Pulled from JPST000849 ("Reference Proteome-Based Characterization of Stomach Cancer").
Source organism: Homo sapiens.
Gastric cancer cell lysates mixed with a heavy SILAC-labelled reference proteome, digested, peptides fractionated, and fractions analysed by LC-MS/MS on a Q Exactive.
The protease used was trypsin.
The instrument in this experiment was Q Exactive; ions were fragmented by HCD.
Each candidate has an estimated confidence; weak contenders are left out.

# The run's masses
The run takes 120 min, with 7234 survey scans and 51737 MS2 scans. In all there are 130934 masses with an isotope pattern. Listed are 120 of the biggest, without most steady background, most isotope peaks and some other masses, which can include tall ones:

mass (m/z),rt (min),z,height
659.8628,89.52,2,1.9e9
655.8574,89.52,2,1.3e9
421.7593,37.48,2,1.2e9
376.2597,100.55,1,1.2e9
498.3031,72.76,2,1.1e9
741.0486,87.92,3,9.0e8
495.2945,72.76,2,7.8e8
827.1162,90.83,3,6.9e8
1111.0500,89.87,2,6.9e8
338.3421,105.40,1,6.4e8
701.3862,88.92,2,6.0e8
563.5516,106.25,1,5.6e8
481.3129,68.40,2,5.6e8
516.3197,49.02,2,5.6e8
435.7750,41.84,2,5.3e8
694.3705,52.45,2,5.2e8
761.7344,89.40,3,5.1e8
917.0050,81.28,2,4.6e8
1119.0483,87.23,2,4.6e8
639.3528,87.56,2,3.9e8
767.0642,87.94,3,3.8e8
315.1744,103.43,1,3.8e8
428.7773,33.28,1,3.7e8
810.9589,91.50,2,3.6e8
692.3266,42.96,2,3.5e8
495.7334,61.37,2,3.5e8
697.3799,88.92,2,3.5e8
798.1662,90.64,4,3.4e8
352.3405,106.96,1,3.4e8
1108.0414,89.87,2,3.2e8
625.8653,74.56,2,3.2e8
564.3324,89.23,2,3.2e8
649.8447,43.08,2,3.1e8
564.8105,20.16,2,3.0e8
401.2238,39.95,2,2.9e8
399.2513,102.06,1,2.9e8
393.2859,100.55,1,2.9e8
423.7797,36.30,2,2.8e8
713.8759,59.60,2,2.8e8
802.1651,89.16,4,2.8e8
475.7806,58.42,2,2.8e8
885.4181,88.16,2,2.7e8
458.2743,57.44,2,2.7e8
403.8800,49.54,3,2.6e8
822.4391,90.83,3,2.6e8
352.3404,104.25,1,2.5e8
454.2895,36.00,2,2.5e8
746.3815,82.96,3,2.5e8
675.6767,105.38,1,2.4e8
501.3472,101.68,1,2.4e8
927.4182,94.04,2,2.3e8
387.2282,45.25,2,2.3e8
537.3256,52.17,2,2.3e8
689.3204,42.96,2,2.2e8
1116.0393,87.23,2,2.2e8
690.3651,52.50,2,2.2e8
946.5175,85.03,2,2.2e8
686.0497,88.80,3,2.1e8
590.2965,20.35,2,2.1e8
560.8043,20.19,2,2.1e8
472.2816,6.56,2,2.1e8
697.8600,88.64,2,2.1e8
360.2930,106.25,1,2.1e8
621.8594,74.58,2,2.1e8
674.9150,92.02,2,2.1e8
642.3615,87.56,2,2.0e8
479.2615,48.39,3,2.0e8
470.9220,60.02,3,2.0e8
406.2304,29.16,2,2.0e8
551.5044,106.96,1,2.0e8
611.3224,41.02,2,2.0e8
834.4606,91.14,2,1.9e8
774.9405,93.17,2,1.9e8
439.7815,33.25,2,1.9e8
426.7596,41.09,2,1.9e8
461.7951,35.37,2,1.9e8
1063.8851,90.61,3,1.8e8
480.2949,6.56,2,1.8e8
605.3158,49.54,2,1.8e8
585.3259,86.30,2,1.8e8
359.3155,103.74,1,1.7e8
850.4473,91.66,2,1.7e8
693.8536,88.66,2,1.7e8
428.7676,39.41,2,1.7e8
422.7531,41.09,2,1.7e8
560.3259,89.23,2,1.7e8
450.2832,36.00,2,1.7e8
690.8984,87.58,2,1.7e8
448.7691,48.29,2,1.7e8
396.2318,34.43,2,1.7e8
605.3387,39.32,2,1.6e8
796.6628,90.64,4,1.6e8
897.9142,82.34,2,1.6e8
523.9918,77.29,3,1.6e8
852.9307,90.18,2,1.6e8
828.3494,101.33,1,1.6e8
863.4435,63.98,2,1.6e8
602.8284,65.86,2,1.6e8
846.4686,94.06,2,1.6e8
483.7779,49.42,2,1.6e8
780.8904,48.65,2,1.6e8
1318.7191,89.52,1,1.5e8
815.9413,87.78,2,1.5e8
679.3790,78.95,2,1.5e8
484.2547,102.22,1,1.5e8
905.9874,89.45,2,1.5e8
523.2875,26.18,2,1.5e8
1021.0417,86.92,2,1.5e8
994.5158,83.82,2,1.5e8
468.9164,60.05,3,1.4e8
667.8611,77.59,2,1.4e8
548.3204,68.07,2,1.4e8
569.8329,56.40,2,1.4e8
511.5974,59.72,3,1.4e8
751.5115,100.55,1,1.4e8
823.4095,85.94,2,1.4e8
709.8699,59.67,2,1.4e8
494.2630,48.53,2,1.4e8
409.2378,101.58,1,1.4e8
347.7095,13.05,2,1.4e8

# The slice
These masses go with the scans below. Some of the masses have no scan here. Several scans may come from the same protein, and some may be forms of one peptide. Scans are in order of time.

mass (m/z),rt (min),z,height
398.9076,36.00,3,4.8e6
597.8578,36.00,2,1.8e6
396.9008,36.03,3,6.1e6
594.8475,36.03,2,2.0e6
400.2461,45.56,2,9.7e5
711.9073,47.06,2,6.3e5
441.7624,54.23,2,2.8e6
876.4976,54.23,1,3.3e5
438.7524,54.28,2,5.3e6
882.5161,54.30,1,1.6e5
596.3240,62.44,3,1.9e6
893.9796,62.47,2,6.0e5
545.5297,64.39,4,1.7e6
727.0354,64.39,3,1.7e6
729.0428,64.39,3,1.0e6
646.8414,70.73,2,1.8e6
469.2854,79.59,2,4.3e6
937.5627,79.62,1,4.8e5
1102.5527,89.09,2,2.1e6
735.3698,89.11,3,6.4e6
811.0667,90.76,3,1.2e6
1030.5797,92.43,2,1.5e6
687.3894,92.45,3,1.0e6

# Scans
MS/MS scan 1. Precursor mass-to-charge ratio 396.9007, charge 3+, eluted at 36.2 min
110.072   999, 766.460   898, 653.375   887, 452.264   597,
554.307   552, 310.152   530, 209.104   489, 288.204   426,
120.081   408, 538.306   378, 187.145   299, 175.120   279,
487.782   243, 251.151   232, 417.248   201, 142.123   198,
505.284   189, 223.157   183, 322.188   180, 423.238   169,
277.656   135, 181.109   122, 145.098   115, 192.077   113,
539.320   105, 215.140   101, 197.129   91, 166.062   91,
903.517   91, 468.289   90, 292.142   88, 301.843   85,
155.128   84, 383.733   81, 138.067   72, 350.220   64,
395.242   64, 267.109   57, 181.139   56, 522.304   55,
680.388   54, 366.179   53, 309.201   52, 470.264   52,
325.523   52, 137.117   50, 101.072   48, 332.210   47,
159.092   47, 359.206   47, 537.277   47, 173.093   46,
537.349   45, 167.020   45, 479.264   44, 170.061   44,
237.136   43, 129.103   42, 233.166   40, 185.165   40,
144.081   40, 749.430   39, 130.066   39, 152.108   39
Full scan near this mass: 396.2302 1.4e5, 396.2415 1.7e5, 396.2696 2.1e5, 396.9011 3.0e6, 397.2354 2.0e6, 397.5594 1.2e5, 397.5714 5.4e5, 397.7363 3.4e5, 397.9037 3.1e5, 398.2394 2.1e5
Peak annotations: y1 at 175.120, y2 at 288.204, y3 at 417.248, y4 at 554.307, y4++ at 277.656, y5 at 653.375, y6 at 766.460, y6++ at 383.733, y7 at 903.517, y7++ at 452.264, y7+++ at 301.843, y8++ at 487.782, y8+++ at 325.523, y9++ at 538.306, y9+++ at 359.206, b2 at 215.140, b4 at 423.238, y4-NH3 at 537.277, y6-NH3 at 749.430, y8-NH3++ at 479.264, b2-H2O at 197.129, a2 at 187.145, a4 at 395.242, internal TA-CO at 145.098, internal TA at 173.093, internal AH-CO at 181.109, internal AH at 209.104, internal HL-CO at 223.157, internal VH at 237.136, internal HL at 251.151, internal HE at 267.109, internal TAH-H2O at 292.142, internal TAH at 310.152, internal AHL at 322.188, internal HLV at 350.220, internal VHE at 366.179, imm(H) at 110.072
ID: ITAHLVHELR [very strong, 99%]
Source protein: 3-ketoacyl-CoA thiolase, mitochondrial (ACAA2, P42765)

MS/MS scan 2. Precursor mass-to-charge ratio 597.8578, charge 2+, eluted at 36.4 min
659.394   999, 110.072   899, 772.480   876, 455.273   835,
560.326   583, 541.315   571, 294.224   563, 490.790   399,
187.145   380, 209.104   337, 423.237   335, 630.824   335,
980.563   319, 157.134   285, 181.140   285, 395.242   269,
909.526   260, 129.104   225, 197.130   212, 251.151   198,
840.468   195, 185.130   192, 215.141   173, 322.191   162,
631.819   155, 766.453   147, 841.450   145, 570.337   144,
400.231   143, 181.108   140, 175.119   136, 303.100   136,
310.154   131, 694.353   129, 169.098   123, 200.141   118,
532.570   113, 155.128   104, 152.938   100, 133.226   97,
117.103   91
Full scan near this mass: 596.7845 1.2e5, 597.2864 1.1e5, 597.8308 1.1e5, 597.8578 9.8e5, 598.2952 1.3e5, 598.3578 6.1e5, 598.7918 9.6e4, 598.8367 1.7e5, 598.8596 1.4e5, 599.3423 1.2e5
Compared with scan 1, this peptide measures about 6.02 Da heavier. Shared peaks include scan 1's b2 and b4. Moved by the same mass: scan 1's y1 to 181.140, y2 to 294.224, y4 to 560.326, y5 to 659.394, y6 to 772.480.
Peak annotations: y1 at 181.140, y2 at 294.224, y4 at 560.326, y5 at 659.394, y6 at 772.480, y7++ at 455.273, y8++ at 490.790, y9++ at 541.315, b2 at 215.141, b4 at 423.237, b2-H2O at 197.130, a2 at 187.145, a4 at 395.242, internal AH-CO at 181.108, internal AH at 209.104, internal HL at 251.151, internal TAH at 310.154, internal AHL at 322.191, imm(H) at 110.072
ID: ITAHLVHELR[+6.0201] [very strong, 99%]
Source protein: 3-ketoacyl-CoA thiolase, mitochondrial (ACAA2, P42765)

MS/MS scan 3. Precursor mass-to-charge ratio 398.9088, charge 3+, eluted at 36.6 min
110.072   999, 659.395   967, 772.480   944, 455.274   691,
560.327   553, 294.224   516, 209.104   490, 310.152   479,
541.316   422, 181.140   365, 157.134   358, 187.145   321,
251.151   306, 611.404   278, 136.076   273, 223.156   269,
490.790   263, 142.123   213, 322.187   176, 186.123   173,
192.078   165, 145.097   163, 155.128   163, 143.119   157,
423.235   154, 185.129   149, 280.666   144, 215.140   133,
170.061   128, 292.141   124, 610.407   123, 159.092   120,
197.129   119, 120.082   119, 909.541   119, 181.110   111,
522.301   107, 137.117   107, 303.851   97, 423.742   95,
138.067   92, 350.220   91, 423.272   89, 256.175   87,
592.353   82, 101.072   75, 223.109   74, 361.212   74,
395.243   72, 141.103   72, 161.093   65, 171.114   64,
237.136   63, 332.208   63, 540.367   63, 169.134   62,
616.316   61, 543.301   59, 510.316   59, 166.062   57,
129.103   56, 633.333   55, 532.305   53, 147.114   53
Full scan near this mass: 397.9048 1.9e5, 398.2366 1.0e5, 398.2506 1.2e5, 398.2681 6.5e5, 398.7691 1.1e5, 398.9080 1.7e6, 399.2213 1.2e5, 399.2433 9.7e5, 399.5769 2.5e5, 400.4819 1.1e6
Same neutral mass as scan 2, at another charge and at about the same time. Shared peaks include scan 2's y1, y2, y4, y5, y6, y7++, y8++ and y9++.
Peak annotations: y1 at 181.140, y2 at 294.224, y4 at 560.327, y4++ at 280.666, y5 at 659.395, y6 at 772.480, y7 at 909.541, y7++ at 455.274, y7+++ at 303.851, y8++ at 490.790, y9++ at 541.316, y9+++ at 361.212, b2 at 215.140, b4 at 423.235, y4-NH3 at 543.301, y9-H2O++ at 532.305, b2-H2O at 197.129, a2 at 187.145, a4 at 395.243, internal AH-CO at 181.110, internal AH at 209.104, internal HL-CO at 223.156, internal VH at 237.136, internal HL at 251.151, internal TAH-H2O at 292.141, internal TAH at 310.152, internal AHL at 322.187, internal HLV at 350.220, imm(H) at 110.072
ID: ITAHLVHELR[+6.0201] [very strong, 99%]
Source protein: 3-ketoacyl-CoA thiolase, mitochondrial (ACAA2, P42765)

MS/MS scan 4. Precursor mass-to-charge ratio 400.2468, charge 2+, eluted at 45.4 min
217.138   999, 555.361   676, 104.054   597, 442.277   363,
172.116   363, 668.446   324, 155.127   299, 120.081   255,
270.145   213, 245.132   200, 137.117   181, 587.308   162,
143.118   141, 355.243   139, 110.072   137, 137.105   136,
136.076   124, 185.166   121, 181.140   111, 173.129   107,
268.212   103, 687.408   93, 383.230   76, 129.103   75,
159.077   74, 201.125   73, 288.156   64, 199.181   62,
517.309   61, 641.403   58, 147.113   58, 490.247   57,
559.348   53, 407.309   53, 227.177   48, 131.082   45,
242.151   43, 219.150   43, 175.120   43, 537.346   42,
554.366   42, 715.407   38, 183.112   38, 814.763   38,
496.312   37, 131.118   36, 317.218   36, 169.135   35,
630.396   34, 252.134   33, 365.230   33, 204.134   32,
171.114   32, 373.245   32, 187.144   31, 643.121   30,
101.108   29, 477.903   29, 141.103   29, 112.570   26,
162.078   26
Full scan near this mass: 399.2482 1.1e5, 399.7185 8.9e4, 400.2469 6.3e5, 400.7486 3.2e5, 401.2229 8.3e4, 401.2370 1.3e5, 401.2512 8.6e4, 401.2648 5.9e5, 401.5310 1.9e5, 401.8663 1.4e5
Peak annotations: y1 at 155.127, y2 at 268.212, y3 at 355.243, y4 at 442.277, y5 at 555.361, y6 at 668.446, b2 at 245.132, y1-H2O at 137.117, y5-H2O at 537.346, a2 at 217.138, internal IS-CO at 173.129, internal IS-H2O at 183.112, internal LI-CO at 199.181, internal IS at 201.125, internal LI at 227.177, internal ISS-H2O at 270.145, internal ISS at 288.156, imm(M) at 104.054
ID: MLISSIK[+8.0142] [very strong, 99%]
Source protein: Inositol monophosphatase 1 (IMPA1, P29218)

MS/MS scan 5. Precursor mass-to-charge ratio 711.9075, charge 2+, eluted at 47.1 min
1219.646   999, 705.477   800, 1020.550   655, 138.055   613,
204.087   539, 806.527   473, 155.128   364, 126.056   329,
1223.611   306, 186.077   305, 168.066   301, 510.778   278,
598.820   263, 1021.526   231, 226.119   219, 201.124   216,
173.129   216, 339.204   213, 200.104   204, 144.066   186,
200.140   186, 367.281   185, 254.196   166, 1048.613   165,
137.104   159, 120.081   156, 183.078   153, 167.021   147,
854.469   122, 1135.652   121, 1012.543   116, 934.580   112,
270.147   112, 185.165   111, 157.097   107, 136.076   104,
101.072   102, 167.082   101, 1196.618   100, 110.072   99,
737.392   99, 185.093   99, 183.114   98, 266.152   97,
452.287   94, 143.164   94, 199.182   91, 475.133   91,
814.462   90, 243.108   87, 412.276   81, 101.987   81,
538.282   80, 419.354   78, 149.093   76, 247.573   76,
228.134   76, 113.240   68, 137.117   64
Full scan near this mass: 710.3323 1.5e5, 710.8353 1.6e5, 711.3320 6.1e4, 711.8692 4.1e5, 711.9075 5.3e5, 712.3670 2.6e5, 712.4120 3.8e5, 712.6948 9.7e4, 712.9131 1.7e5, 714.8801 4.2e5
Peak annotations: y1 at 155.128, y2 at 254.196, y3 at 367.281, y6 at 705.477, y7 at 806.527, y8 at 934.580, y9 at 1048.613, y10 at 1135.652, b2 at 201.124, y1-H2O at 137.117, b2-H2O at 183.114, b3-H2O at 270.147, a2 at 173.129, internal PQI at 339.204, internal PQIL at 452.287, imm(Q) at 101.072
ID: ISSSNQTPQILVK[+8.0142] [very strong, 99%]
Source protein: A-kinase anchor protein 9 (AKAP9, Q99996)

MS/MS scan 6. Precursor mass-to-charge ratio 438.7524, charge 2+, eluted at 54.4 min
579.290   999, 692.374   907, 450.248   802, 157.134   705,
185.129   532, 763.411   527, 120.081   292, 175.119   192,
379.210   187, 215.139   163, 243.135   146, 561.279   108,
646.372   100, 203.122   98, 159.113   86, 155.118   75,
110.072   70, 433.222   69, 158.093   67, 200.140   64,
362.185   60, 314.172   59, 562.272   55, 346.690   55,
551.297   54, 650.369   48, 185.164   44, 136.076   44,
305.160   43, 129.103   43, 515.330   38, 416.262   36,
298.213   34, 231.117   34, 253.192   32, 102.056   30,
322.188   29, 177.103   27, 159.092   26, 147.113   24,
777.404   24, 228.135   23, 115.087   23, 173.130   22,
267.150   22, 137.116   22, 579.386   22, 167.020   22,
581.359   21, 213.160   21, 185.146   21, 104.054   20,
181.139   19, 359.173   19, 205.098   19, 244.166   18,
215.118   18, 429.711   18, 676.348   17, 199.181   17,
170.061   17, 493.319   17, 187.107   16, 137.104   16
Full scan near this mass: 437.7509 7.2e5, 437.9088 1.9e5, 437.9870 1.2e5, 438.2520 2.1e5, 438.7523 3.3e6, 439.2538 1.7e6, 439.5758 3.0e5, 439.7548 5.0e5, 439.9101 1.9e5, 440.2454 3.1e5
Peak annotations: y1 at 175.119, y2 at 322.188, y3 at 379.210, y4 at 450.248, y5 at 579.290, y6 at 692.374, y6++ at 346.690, y7 at 763.411, b2 at 185.129, b3 at 298.213, y1-NH3 at 158.093, y2-NH3 at 305.160, y3-NH3 at 362.185, y4-NH3 at 433.222, y5-H2O at 561.279, a2 at 157.134, internal GF-CO at 177.103, internal GF at 205.098, internal IE-CO at 215.139, internal IE at 243.135, internal AIE at 314.172, imm(E) at 102.056, imm(F) at 120.081
ID: LAIEAGFR [very strong, 99%]
Source protein: Aldo-keto reductase family 1 member C3 (AKR1C3, P42330) (or a close relative)

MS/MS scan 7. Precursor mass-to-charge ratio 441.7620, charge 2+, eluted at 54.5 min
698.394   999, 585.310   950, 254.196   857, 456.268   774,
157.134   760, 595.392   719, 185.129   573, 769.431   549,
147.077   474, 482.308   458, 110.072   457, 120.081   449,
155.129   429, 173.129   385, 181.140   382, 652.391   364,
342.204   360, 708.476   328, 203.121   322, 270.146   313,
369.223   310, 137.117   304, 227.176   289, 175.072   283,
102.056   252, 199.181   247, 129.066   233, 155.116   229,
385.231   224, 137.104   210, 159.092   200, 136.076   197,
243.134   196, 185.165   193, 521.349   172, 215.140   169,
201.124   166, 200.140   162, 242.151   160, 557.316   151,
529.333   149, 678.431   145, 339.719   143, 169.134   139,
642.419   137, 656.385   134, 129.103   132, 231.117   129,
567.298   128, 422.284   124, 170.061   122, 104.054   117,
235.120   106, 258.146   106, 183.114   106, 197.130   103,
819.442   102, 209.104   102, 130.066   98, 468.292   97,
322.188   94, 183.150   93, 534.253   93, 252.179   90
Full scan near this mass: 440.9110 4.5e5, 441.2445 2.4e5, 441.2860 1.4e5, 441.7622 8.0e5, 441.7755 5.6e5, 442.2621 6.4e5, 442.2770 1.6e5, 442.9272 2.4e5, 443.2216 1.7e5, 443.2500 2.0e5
Relative to scan 6, the neutral mass is about 6.02 Da heavier. Recurring here: that scan's b2. Shifted by that mass: that scan's y1 to 181.140, y3 to 385.231, y4 to 456.268, y5 to 585.310, y6 to 698.394.
Peak annotations: y1 at 181.140, y3 at 385.231, y4 at 456.268, y5 at 585.310, y6 at 698.394, y7 at 769.431, b2 at 185.129, y5-H2O at 567.298, a2 at 157.134, imm(E) at 102.056, imm(F) at 120.081
ID: LAIEAGFR[+6.0201] [very strong, 99%]
Source protein: Aldo-keto reductase family 1 member C3 (AKR1C3, P42330) (or a close relative)

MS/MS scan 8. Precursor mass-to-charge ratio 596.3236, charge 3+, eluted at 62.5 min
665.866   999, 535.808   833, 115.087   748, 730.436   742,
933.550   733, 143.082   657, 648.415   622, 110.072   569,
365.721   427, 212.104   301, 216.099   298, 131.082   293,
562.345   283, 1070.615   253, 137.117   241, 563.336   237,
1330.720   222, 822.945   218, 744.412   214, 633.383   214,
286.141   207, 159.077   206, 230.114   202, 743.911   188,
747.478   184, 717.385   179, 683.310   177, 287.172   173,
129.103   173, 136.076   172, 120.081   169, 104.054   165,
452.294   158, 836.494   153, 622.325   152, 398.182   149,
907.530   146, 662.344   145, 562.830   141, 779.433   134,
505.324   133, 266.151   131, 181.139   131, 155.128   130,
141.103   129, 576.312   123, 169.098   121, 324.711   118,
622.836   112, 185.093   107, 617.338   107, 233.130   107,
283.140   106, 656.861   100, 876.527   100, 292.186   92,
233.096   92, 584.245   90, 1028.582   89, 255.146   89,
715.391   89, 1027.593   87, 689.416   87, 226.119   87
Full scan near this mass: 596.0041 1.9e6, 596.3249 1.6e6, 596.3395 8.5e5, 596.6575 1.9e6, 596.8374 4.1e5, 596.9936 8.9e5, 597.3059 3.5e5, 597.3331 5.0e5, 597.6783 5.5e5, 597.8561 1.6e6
Peak annotations: y1 at 181.139, y4 at 452.294, y6 at 648.415, y6++ at 324.711, y7 at 747.478, y8 at 876.527, y9 at 933.550, y10 at 1070.615, y10++ at 535.808, y11++ at 617.338, y12 at 1330.720, y12++ at 665.866, y14++ at 743.911, y15++ at 779.433, y16++ at 822.945, b2 at 143.082, b3 at 230.114, y12-H2O++ at 656.861, b3-H2O at 212.104, b4-H2O at 283.140, a2 at 115.087, internal AS-CO at 131.082, internal AS at 159.077, internal SAG at 216.099, internal GEV at 286.141, internal PYH at 398.182, internal PYHGE at 584.245, imm(H) at 110.072, imm(Y) at 136.076, y14++ M+1 at 744.412
ID: AASAGVPYHGEVPVSLAR[+6.0201] [very strong, 99%]
Source protein: Spectrin beta chain, non-erythrocytic 2 (SPTBN2, O15020)

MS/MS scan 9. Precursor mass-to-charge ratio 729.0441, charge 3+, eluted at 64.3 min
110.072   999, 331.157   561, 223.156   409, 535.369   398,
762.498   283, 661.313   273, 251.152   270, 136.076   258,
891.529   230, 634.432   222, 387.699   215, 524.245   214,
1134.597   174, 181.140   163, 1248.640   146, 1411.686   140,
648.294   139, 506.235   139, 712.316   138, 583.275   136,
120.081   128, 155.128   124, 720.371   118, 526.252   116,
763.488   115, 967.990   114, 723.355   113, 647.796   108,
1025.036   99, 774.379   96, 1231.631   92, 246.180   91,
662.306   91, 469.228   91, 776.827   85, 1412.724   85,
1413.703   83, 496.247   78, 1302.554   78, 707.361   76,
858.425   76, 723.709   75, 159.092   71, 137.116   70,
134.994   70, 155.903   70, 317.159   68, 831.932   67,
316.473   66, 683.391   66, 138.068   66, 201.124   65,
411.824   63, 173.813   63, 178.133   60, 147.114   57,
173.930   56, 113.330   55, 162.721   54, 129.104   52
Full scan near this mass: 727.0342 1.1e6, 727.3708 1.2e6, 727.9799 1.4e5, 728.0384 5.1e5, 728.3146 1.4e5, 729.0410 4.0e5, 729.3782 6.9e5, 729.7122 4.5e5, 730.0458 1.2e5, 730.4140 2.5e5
Peak annotations: y1 at 181.140, y5 at 535.369, y6 at 634.432, y7 at 762.498, y8 at 891.529, y17++ at 967.990, b2 at 251.152, b5 at 524.245, b6 at 661.313, b6++ at 331.157, b7 at 774.379, b7++ at 387.699, b8++ at 469.228, b9++ at 526.252, b10++ at 583.275, b11++ at 647.796, b12++ at 712.316, y11-NH3 at 1231.631, b5-H2O at 506.235, a2 at 223.156, p-NH3+++ at 723.355, imm(H) at 110.072, imm(Y) at 136.076, b11++ M+1 at 648.294
ID: HIDSAHLYNNEEQVGLAIR[+6.0201] [very strong, 99%]
Source protein: Aldo-keto reductase family 1 member C3 (AKR1C3, P42330) (or a close relative)

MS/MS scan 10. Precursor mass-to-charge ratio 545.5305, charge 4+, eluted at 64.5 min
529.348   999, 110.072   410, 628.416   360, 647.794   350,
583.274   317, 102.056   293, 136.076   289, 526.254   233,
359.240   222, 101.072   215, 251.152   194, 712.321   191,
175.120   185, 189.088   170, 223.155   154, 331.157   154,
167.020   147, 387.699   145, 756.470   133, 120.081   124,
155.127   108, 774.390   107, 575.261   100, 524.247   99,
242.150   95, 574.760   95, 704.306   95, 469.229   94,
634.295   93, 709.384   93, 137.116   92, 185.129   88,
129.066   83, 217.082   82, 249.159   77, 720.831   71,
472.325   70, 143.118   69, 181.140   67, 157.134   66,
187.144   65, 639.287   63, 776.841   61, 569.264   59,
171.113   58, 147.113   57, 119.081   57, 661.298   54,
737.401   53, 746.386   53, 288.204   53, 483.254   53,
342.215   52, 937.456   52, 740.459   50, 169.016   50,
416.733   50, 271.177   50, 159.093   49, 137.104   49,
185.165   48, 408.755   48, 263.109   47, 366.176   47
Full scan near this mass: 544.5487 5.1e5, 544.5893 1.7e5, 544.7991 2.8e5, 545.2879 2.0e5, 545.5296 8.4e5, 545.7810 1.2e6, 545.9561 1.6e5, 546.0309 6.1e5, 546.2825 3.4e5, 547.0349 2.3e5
Relative to scan 9, the neutral mass is about 6.02 Da lighter. Shared peaks include scan 9's b6++, b7, b7++, b8++, b9++, b10++, b11++ and b12++. Shifted by that mass: that scan's y1 to 175.120, y5 to 529.348, y6 to 628.416, y7 to 756.470.
Peak annotations: y1 at 175.120, y2 at 288.204, y3 at 359.240, y4 at 472.325, y5 at 529.348, y6 at 628.416, y7 at 756.470, b2 at 251.152, b3 at 366.176, b5 at 524.247, b6 at 661.298, b6++ at 331.157, b7 at 774.390, b7++ at 387.699, b8 at 937.456, b8++ at 469.229, b9++ at 526.254, b10++ at 583.274, b11++ at 647.794, b12++ at 712.321, y2-NH3 at 271.177, y3-NH3 at 342.215, b10-NH3++ at 574.760, b11-NH3++ at 639.287, a2 at 223.155, internal GL-CO at 143.118, internal LA-CO at 157.134, internal GL at 171.113, internal LA at 185.129, internal GLA at 242.150, imm(Q) at 101.072, imm(E) at 102.056, imm(H) at 110.072, imm(Y) at 136.076, b10-NH3++ M+1 at 575.261
ID: HIDSAHLYNNEEQVGLAIR [very strong, 99%]
Source protein: Aldo-keto reductase family 1 member C3 (AKR1C3, P42330) (or a close relative)

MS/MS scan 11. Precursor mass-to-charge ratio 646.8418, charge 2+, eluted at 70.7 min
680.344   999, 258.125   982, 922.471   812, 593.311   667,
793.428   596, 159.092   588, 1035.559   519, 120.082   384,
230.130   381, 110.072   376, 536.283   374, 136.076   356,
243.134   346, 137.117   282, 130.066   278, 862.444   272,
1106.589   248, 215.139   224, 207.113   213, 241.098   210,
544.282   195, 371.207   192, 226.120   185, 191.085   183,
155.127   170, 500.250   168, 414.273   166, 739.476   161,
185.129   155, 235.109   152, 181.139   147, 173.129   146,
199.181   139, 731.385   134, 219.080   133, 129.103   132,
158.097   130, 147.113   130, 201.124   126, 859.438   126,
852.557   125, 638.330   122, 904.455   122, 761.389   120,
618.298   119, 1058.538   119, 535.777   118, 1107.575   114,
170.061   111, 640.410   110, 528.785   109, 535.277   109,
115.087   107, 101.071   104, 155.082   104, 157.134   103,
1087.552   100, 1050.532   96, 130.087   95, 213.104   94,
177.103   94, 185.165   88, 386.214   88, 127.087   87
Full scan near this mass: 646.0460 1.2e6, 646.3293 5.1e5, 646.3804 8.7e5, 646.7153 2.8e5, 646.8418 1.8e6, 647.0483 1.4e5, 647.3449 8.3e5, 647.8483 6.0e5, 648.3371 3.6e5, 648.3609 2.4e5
Peak annotations: y1 at 181.139, y6 at 536.283, y7 at 593.311, y8 at 680.344, y9 at 793.428, y10 at 922.471, y11 at 1035.559, y12 at 1106.589, b2 at 258.125, b3 at 371.207, b4 at 500.250, y10-H2O at 904.455, a2 at 230.130, p-NH3++ at 638.330, internal GP-CO at 127.087, internal GP at 155.082, internal AI-CO at 157.134, internal LS-CO at 173.129, internal AI at 185.129, internal LS at 201.124, internal IE-CO at 215.139, internal IE at 243.134, imm(W) at 159.092
ID: WAIELSGPGGGSR[+6.0201] [very strong, 99%]
Source protein: ER membrane protein complex subunit 4 (EMC4, Q5J8M3)

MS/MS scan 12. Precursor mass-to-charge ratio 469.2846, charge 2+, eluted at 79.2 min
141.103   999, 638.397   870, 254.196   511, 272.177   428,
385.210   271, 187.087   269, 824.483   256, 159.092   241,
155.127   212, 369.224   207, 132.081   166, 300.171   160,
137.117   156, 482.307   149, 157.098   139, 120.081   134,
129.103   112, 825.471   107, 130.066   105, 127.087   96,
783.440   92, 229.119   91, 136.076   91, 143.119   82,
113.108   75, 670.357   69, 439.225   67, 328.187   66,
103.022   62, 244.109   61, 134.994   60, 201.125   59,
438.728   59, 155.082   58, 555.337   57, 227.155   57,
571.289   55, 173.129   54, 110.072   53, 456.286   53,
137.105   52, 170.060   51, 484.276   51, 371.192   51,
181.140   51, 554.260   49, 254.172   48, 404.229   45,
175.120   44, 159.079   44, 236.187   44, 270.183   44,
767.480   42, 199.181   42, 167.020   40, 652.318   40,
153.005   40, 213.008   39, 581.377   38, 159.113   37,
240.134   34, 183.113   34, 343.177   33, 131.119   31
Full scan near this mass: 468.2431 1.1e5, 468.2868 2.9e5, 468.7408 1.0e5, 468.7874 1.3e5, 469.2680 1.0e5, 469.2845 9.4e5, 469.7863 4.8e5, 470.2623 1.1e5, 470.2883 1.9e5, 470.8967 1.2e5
Peak annotations: y1 at 155.127, y2 at 254.196, y3 at 369.224, y4 at 482.307, y5 at 581.377, y6 at 638.397, y7 at 824.483, b2 at 300.171, b7 at 783.440, y1-H2O at 137.117, y2-H2O at 236.187, y7-NH3++ at 404.229, a2 at 272.177, internal GV-CO at 129.103, internal GV at 157.098, internal ID-CO at 201.125, internal ID at 229.119, internal WG at 244.109, internal GVI at 270.183, internal VID at 328.187, internal WGV at 343.177, internal GVID at 385.210, imm(W) at 159.092
ID: LWGVIDVK[+8.0142] [very strong, 99%]
Source protein: Cysteine and histidine-rich domain-containing protein 1 (CHORDC1, Q9UHD1)

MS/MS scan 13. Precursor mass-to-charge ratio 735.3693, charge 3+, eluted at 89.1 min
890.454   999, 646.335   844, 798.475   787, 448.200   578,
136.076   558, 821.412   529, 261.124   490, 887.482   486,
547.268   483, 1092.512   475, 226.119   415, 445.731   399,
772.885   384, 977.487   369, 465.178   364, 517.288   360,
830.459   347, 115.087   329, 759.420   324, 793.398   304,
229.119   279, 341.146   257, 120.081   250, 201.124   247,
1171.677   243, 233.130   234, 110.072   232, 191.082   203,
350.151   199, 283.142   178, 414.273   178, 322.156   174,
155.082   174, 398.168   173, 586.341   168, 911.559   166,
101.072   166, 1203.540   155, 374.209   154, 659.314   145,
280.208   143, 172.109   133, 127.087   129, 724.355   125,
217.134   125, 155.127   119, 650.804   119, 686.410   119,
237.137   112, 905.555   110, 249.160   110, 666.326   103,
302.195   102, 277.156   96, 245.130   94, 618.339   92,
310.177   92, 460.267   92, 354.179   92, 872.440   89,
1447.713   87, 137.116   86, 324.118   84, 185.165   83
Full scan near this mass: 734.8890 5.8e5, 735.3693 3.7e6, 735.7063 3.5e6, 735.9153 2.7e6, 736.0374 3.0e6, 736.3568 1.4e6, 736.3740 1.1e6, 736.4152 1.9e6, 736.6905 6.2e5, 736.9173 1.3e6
Peak annotations: y1 at 155.127, y2 at 302.195, y4 at 460.267, y5 at 517.288, y7 at 793.398, y8 at 890.454, y8++ at 445.731, y9 at 977.487, y10 at 1092.512, y12++ at 659.314, b3 at 448.200, b4 at 547.268, b5 at 646.335, b6 at 759.420, b7 at 830.459, b8 at 887.482, y1-H2O at 137.116, y8-H2O at 872.440, y11-NH3 at 1203.540, y12-NH3++ at 650.804, a2 at 283.142, a5 at 618.339, internal GP-CO at 127.087, internal GP at 155.082, internal PF-CO at 217.134, internal PQ at 226.119, internal HV at 237.137, internal PF at 245.130, internal PQD at 341.146, internal AGPQ at 354.179, internal GPQD at 398.168, imm(Q) at 101.072, imm(H) at 110.072, imm(F) at 120.081, imm(Y) at 136.076
ID: YFHVVIAGPQDSPFEGGTFK[+8.0142] [very strong, 99%]
Source protein: Ubiquitin-conjugating enzyme E2 N (UBE2N, P61088)

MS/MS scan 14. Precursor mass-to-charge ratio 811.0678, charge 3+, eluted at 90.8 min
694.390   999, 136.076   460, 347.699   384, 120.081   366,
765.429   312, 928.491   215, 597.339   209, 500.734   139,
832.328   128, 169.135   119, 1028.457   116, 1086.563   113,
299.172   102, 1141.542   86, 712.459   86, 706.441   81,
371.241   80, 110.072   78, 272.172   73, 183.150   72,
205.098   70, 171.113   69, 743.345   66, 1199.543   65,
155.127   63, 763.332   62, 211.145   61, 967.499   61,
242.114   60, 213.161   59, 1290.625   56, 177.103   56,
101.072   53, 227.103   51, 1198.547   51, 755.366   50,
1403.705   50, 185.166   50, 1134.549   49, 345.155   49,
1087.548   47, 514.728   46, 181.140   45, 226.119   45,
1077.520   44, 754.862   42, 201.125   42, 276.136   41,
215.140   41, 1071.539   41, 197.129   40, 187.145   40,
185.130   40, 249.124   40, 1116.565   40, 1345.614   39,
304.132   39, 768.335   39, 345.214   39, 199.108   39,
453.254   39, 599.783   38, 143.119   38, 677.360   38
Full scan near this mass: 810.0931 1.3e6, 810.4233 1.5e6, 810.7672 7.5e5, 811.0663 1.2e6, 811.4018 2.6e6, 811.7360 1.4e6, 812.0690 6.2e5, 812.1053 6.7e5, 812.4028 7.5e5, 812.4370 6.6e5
Peak annotations: y2 at 272.172, y3 at 371.241, y5 at 597.339, y5++ at 299.172, y6 at 694.390, y6++ at 347.699, y7 at 765.429, y8 at 928.491, y10 at 1086.563, b7 at 832.328, b9 at 1028.457, b9++ at 514.728, b10 at 1141.542, b11 at 1198.547, b11++ at 599.783, b12 at 1345.614, y6-NH3 at 677.360, b7-CH4SO at 768.335, b14-H2O++ at 743.345, a2 at 201.125, internal LG-CO at 143.119, internal PV-CO at 169.135, internal LG at 171.113, internal GF-CO at 177.103, internal VL-CO at 185.166, internal PV at 197.129, internal PE-CO at 199.108, internal GF at 205.098, internal VL at 213.161, internal PE at 227.103, imm(H) at 110.072, imm(F) at 120.081, imm(Y) at 136.076, b11 M+1 at 1199.543
ID: LN[+0.9840]DGHFM[+15.9949]PVLGFGTYAPPEVPR [strong, 95%]
Source protein: Aldo-keto reductase family 1 member C3 (AKR1C3, P42330) (or a close relative)

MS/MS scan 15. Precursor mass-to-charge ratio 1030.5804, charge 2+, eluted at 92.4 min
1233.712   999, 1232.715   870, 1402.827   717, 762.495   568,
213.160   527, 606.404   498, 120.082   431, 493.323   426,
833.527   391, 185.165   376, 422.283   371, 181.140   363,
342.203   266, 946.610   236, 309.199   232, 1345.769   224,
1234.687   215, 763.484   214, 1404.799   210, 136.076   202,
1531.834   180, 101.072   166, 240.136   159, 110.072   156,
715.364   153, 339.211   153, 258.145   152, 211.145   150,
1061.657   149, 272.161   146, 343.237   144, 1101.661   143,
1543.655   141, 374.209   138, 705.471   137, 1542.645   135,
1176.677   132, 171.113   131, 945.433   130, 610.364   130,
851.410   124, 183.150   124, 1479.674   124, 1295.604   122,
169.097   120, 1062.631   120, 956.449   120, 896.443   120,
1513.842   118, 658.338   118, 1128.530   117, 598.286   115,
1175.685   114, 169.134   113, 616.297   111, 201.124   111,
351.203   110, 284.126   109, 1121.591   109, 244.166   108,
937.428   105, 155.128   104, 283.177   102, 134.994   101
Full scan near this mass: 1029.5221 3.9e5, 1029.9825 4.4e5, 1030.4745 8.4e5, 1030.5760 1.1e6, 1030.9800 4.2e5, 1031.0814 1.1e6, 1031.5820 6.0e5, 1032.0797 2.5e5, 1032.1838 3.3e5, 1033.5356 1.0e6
Peak annotations: y1 at 181.140, y2 at 309.199, y3 at 422.283, y4 at 493.323, y5 at 606.404, y6 at 705.471, y7 at 762.495, y8 at 833.527, y9 at 946.610, y10 at 1061.657, y11 at 1175.685, y12 at 1232.715, y14 at 1402.827, b2 at 213.160, b3 at 342.203, b6 at 658.338, b7 at 715.364, y15-NH3 at 1513.842, a2 at 185.165, internal GL at 171.113, imm(Q) at 101.072, y12 M+1 at 1233.712
ID: VIESTQGLGNDLAGVLALQR[+6.0201] [very strong, 99%]
Source protein: Spectrin beta chain, non-erythrocytic 2 (SPTBN2, O15020)

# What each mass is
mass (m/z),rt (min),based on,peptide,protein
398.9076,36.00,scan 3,ITAHLVHELR[+6.0201],ACAA2
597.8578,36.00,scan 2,ITAHLVHELR[+6.0201],ACAA2
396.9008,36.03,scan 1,ITAHLVHELR,ACAA2
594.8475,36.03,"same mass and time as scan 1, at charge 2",ITAHLVHELR,ACAA2
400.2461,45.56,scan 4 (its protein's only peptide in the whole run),MLISSIK[+8.0142],IMPA1 (rests on one peptide)
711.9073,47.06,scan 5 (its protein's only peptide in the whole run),ISSSNQTPQILVK[+8.0142],AKAP9 (rests on one peptide)
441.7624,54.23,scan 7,LAIEAGFR[+6.0201],AKR1C3 (or a close relative)
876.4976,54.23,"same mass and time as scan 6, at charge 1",LAIEAGFR,AKR1C3 (or a close relative)
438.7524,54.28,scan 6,LAIEAGFR,AKR1C3 (or a close relative)
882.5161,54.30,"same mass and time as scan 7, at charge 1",LAIEAGFR[+6.0201],AKR1C3 (or a close relative)
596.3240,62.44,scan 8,AASAGVPYHGEVPVSLAR[+6.0201],SPTBN2
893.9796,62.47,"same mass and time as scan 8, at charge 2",AASAGVPYHGEVPVSLAR[+6.0201],SPTBN2
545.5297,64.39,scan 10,HIDSAHLYNNEEQVGLAIR,AKR1C3 (or a close relative)
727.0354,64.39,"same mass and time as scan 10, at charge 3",HIDSAHLYNNEEQVGLAIR,AKR1C3 (or a close relative)
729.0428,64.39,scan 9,HIDSAHLYNNEEQVGLAIR[+6.0201],AKR1C3 (or a close relative)
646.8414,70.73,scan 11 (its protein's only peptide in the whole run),WAIELSGPGGGSR[+6.0201],EMC4 (rests on one peptide)
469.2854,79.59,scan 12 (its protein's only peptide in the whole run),LWGVIDVK[+8.0142],CHORDC1 (rests on one peptide)
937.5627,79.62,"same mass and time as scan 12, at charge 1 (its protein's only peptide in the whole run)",LWGVIDVK[+8.0142],CHORDC1 (rests on one peptide)
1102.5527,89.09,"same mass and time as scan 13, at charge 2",YFHVVIAGPQDSPFEGGTFK[+8.0142],UBE2N
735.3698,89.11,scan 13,YFHVVIAGPQDSPFEGGTFK[+8.0142],UBE2N
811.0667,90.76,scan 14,LN[+0.9840]DGHFM[+15.9949]PVLGFGTYAPPEVPR,AKR1C3 (or a close relative)
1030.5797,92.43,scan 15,VIESTQGLGNDLAGVLALQR[+6.0201],SPTBN2
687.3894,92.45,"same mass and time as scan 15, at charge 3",VIESTQGLGNDLAGVLALQR[+6.0201],SPTBN2

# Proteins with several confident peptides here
- Scans 6, 7, 9, 10 and 14: 3 peptides of Aldo-keto reductase family 1 member C3 (AKR1C3, P42330). These scans cover residues 10-31 and 40-66 of its 323 residues. Each could also come from a close relative.
- Scans 8 and 15: 2 peptides of Spectrin beta chain, non-erythrocytic 2 (SPTBN2, O15020). These scans cover residues 980-999 and 2263-2280 of its 2390 residues.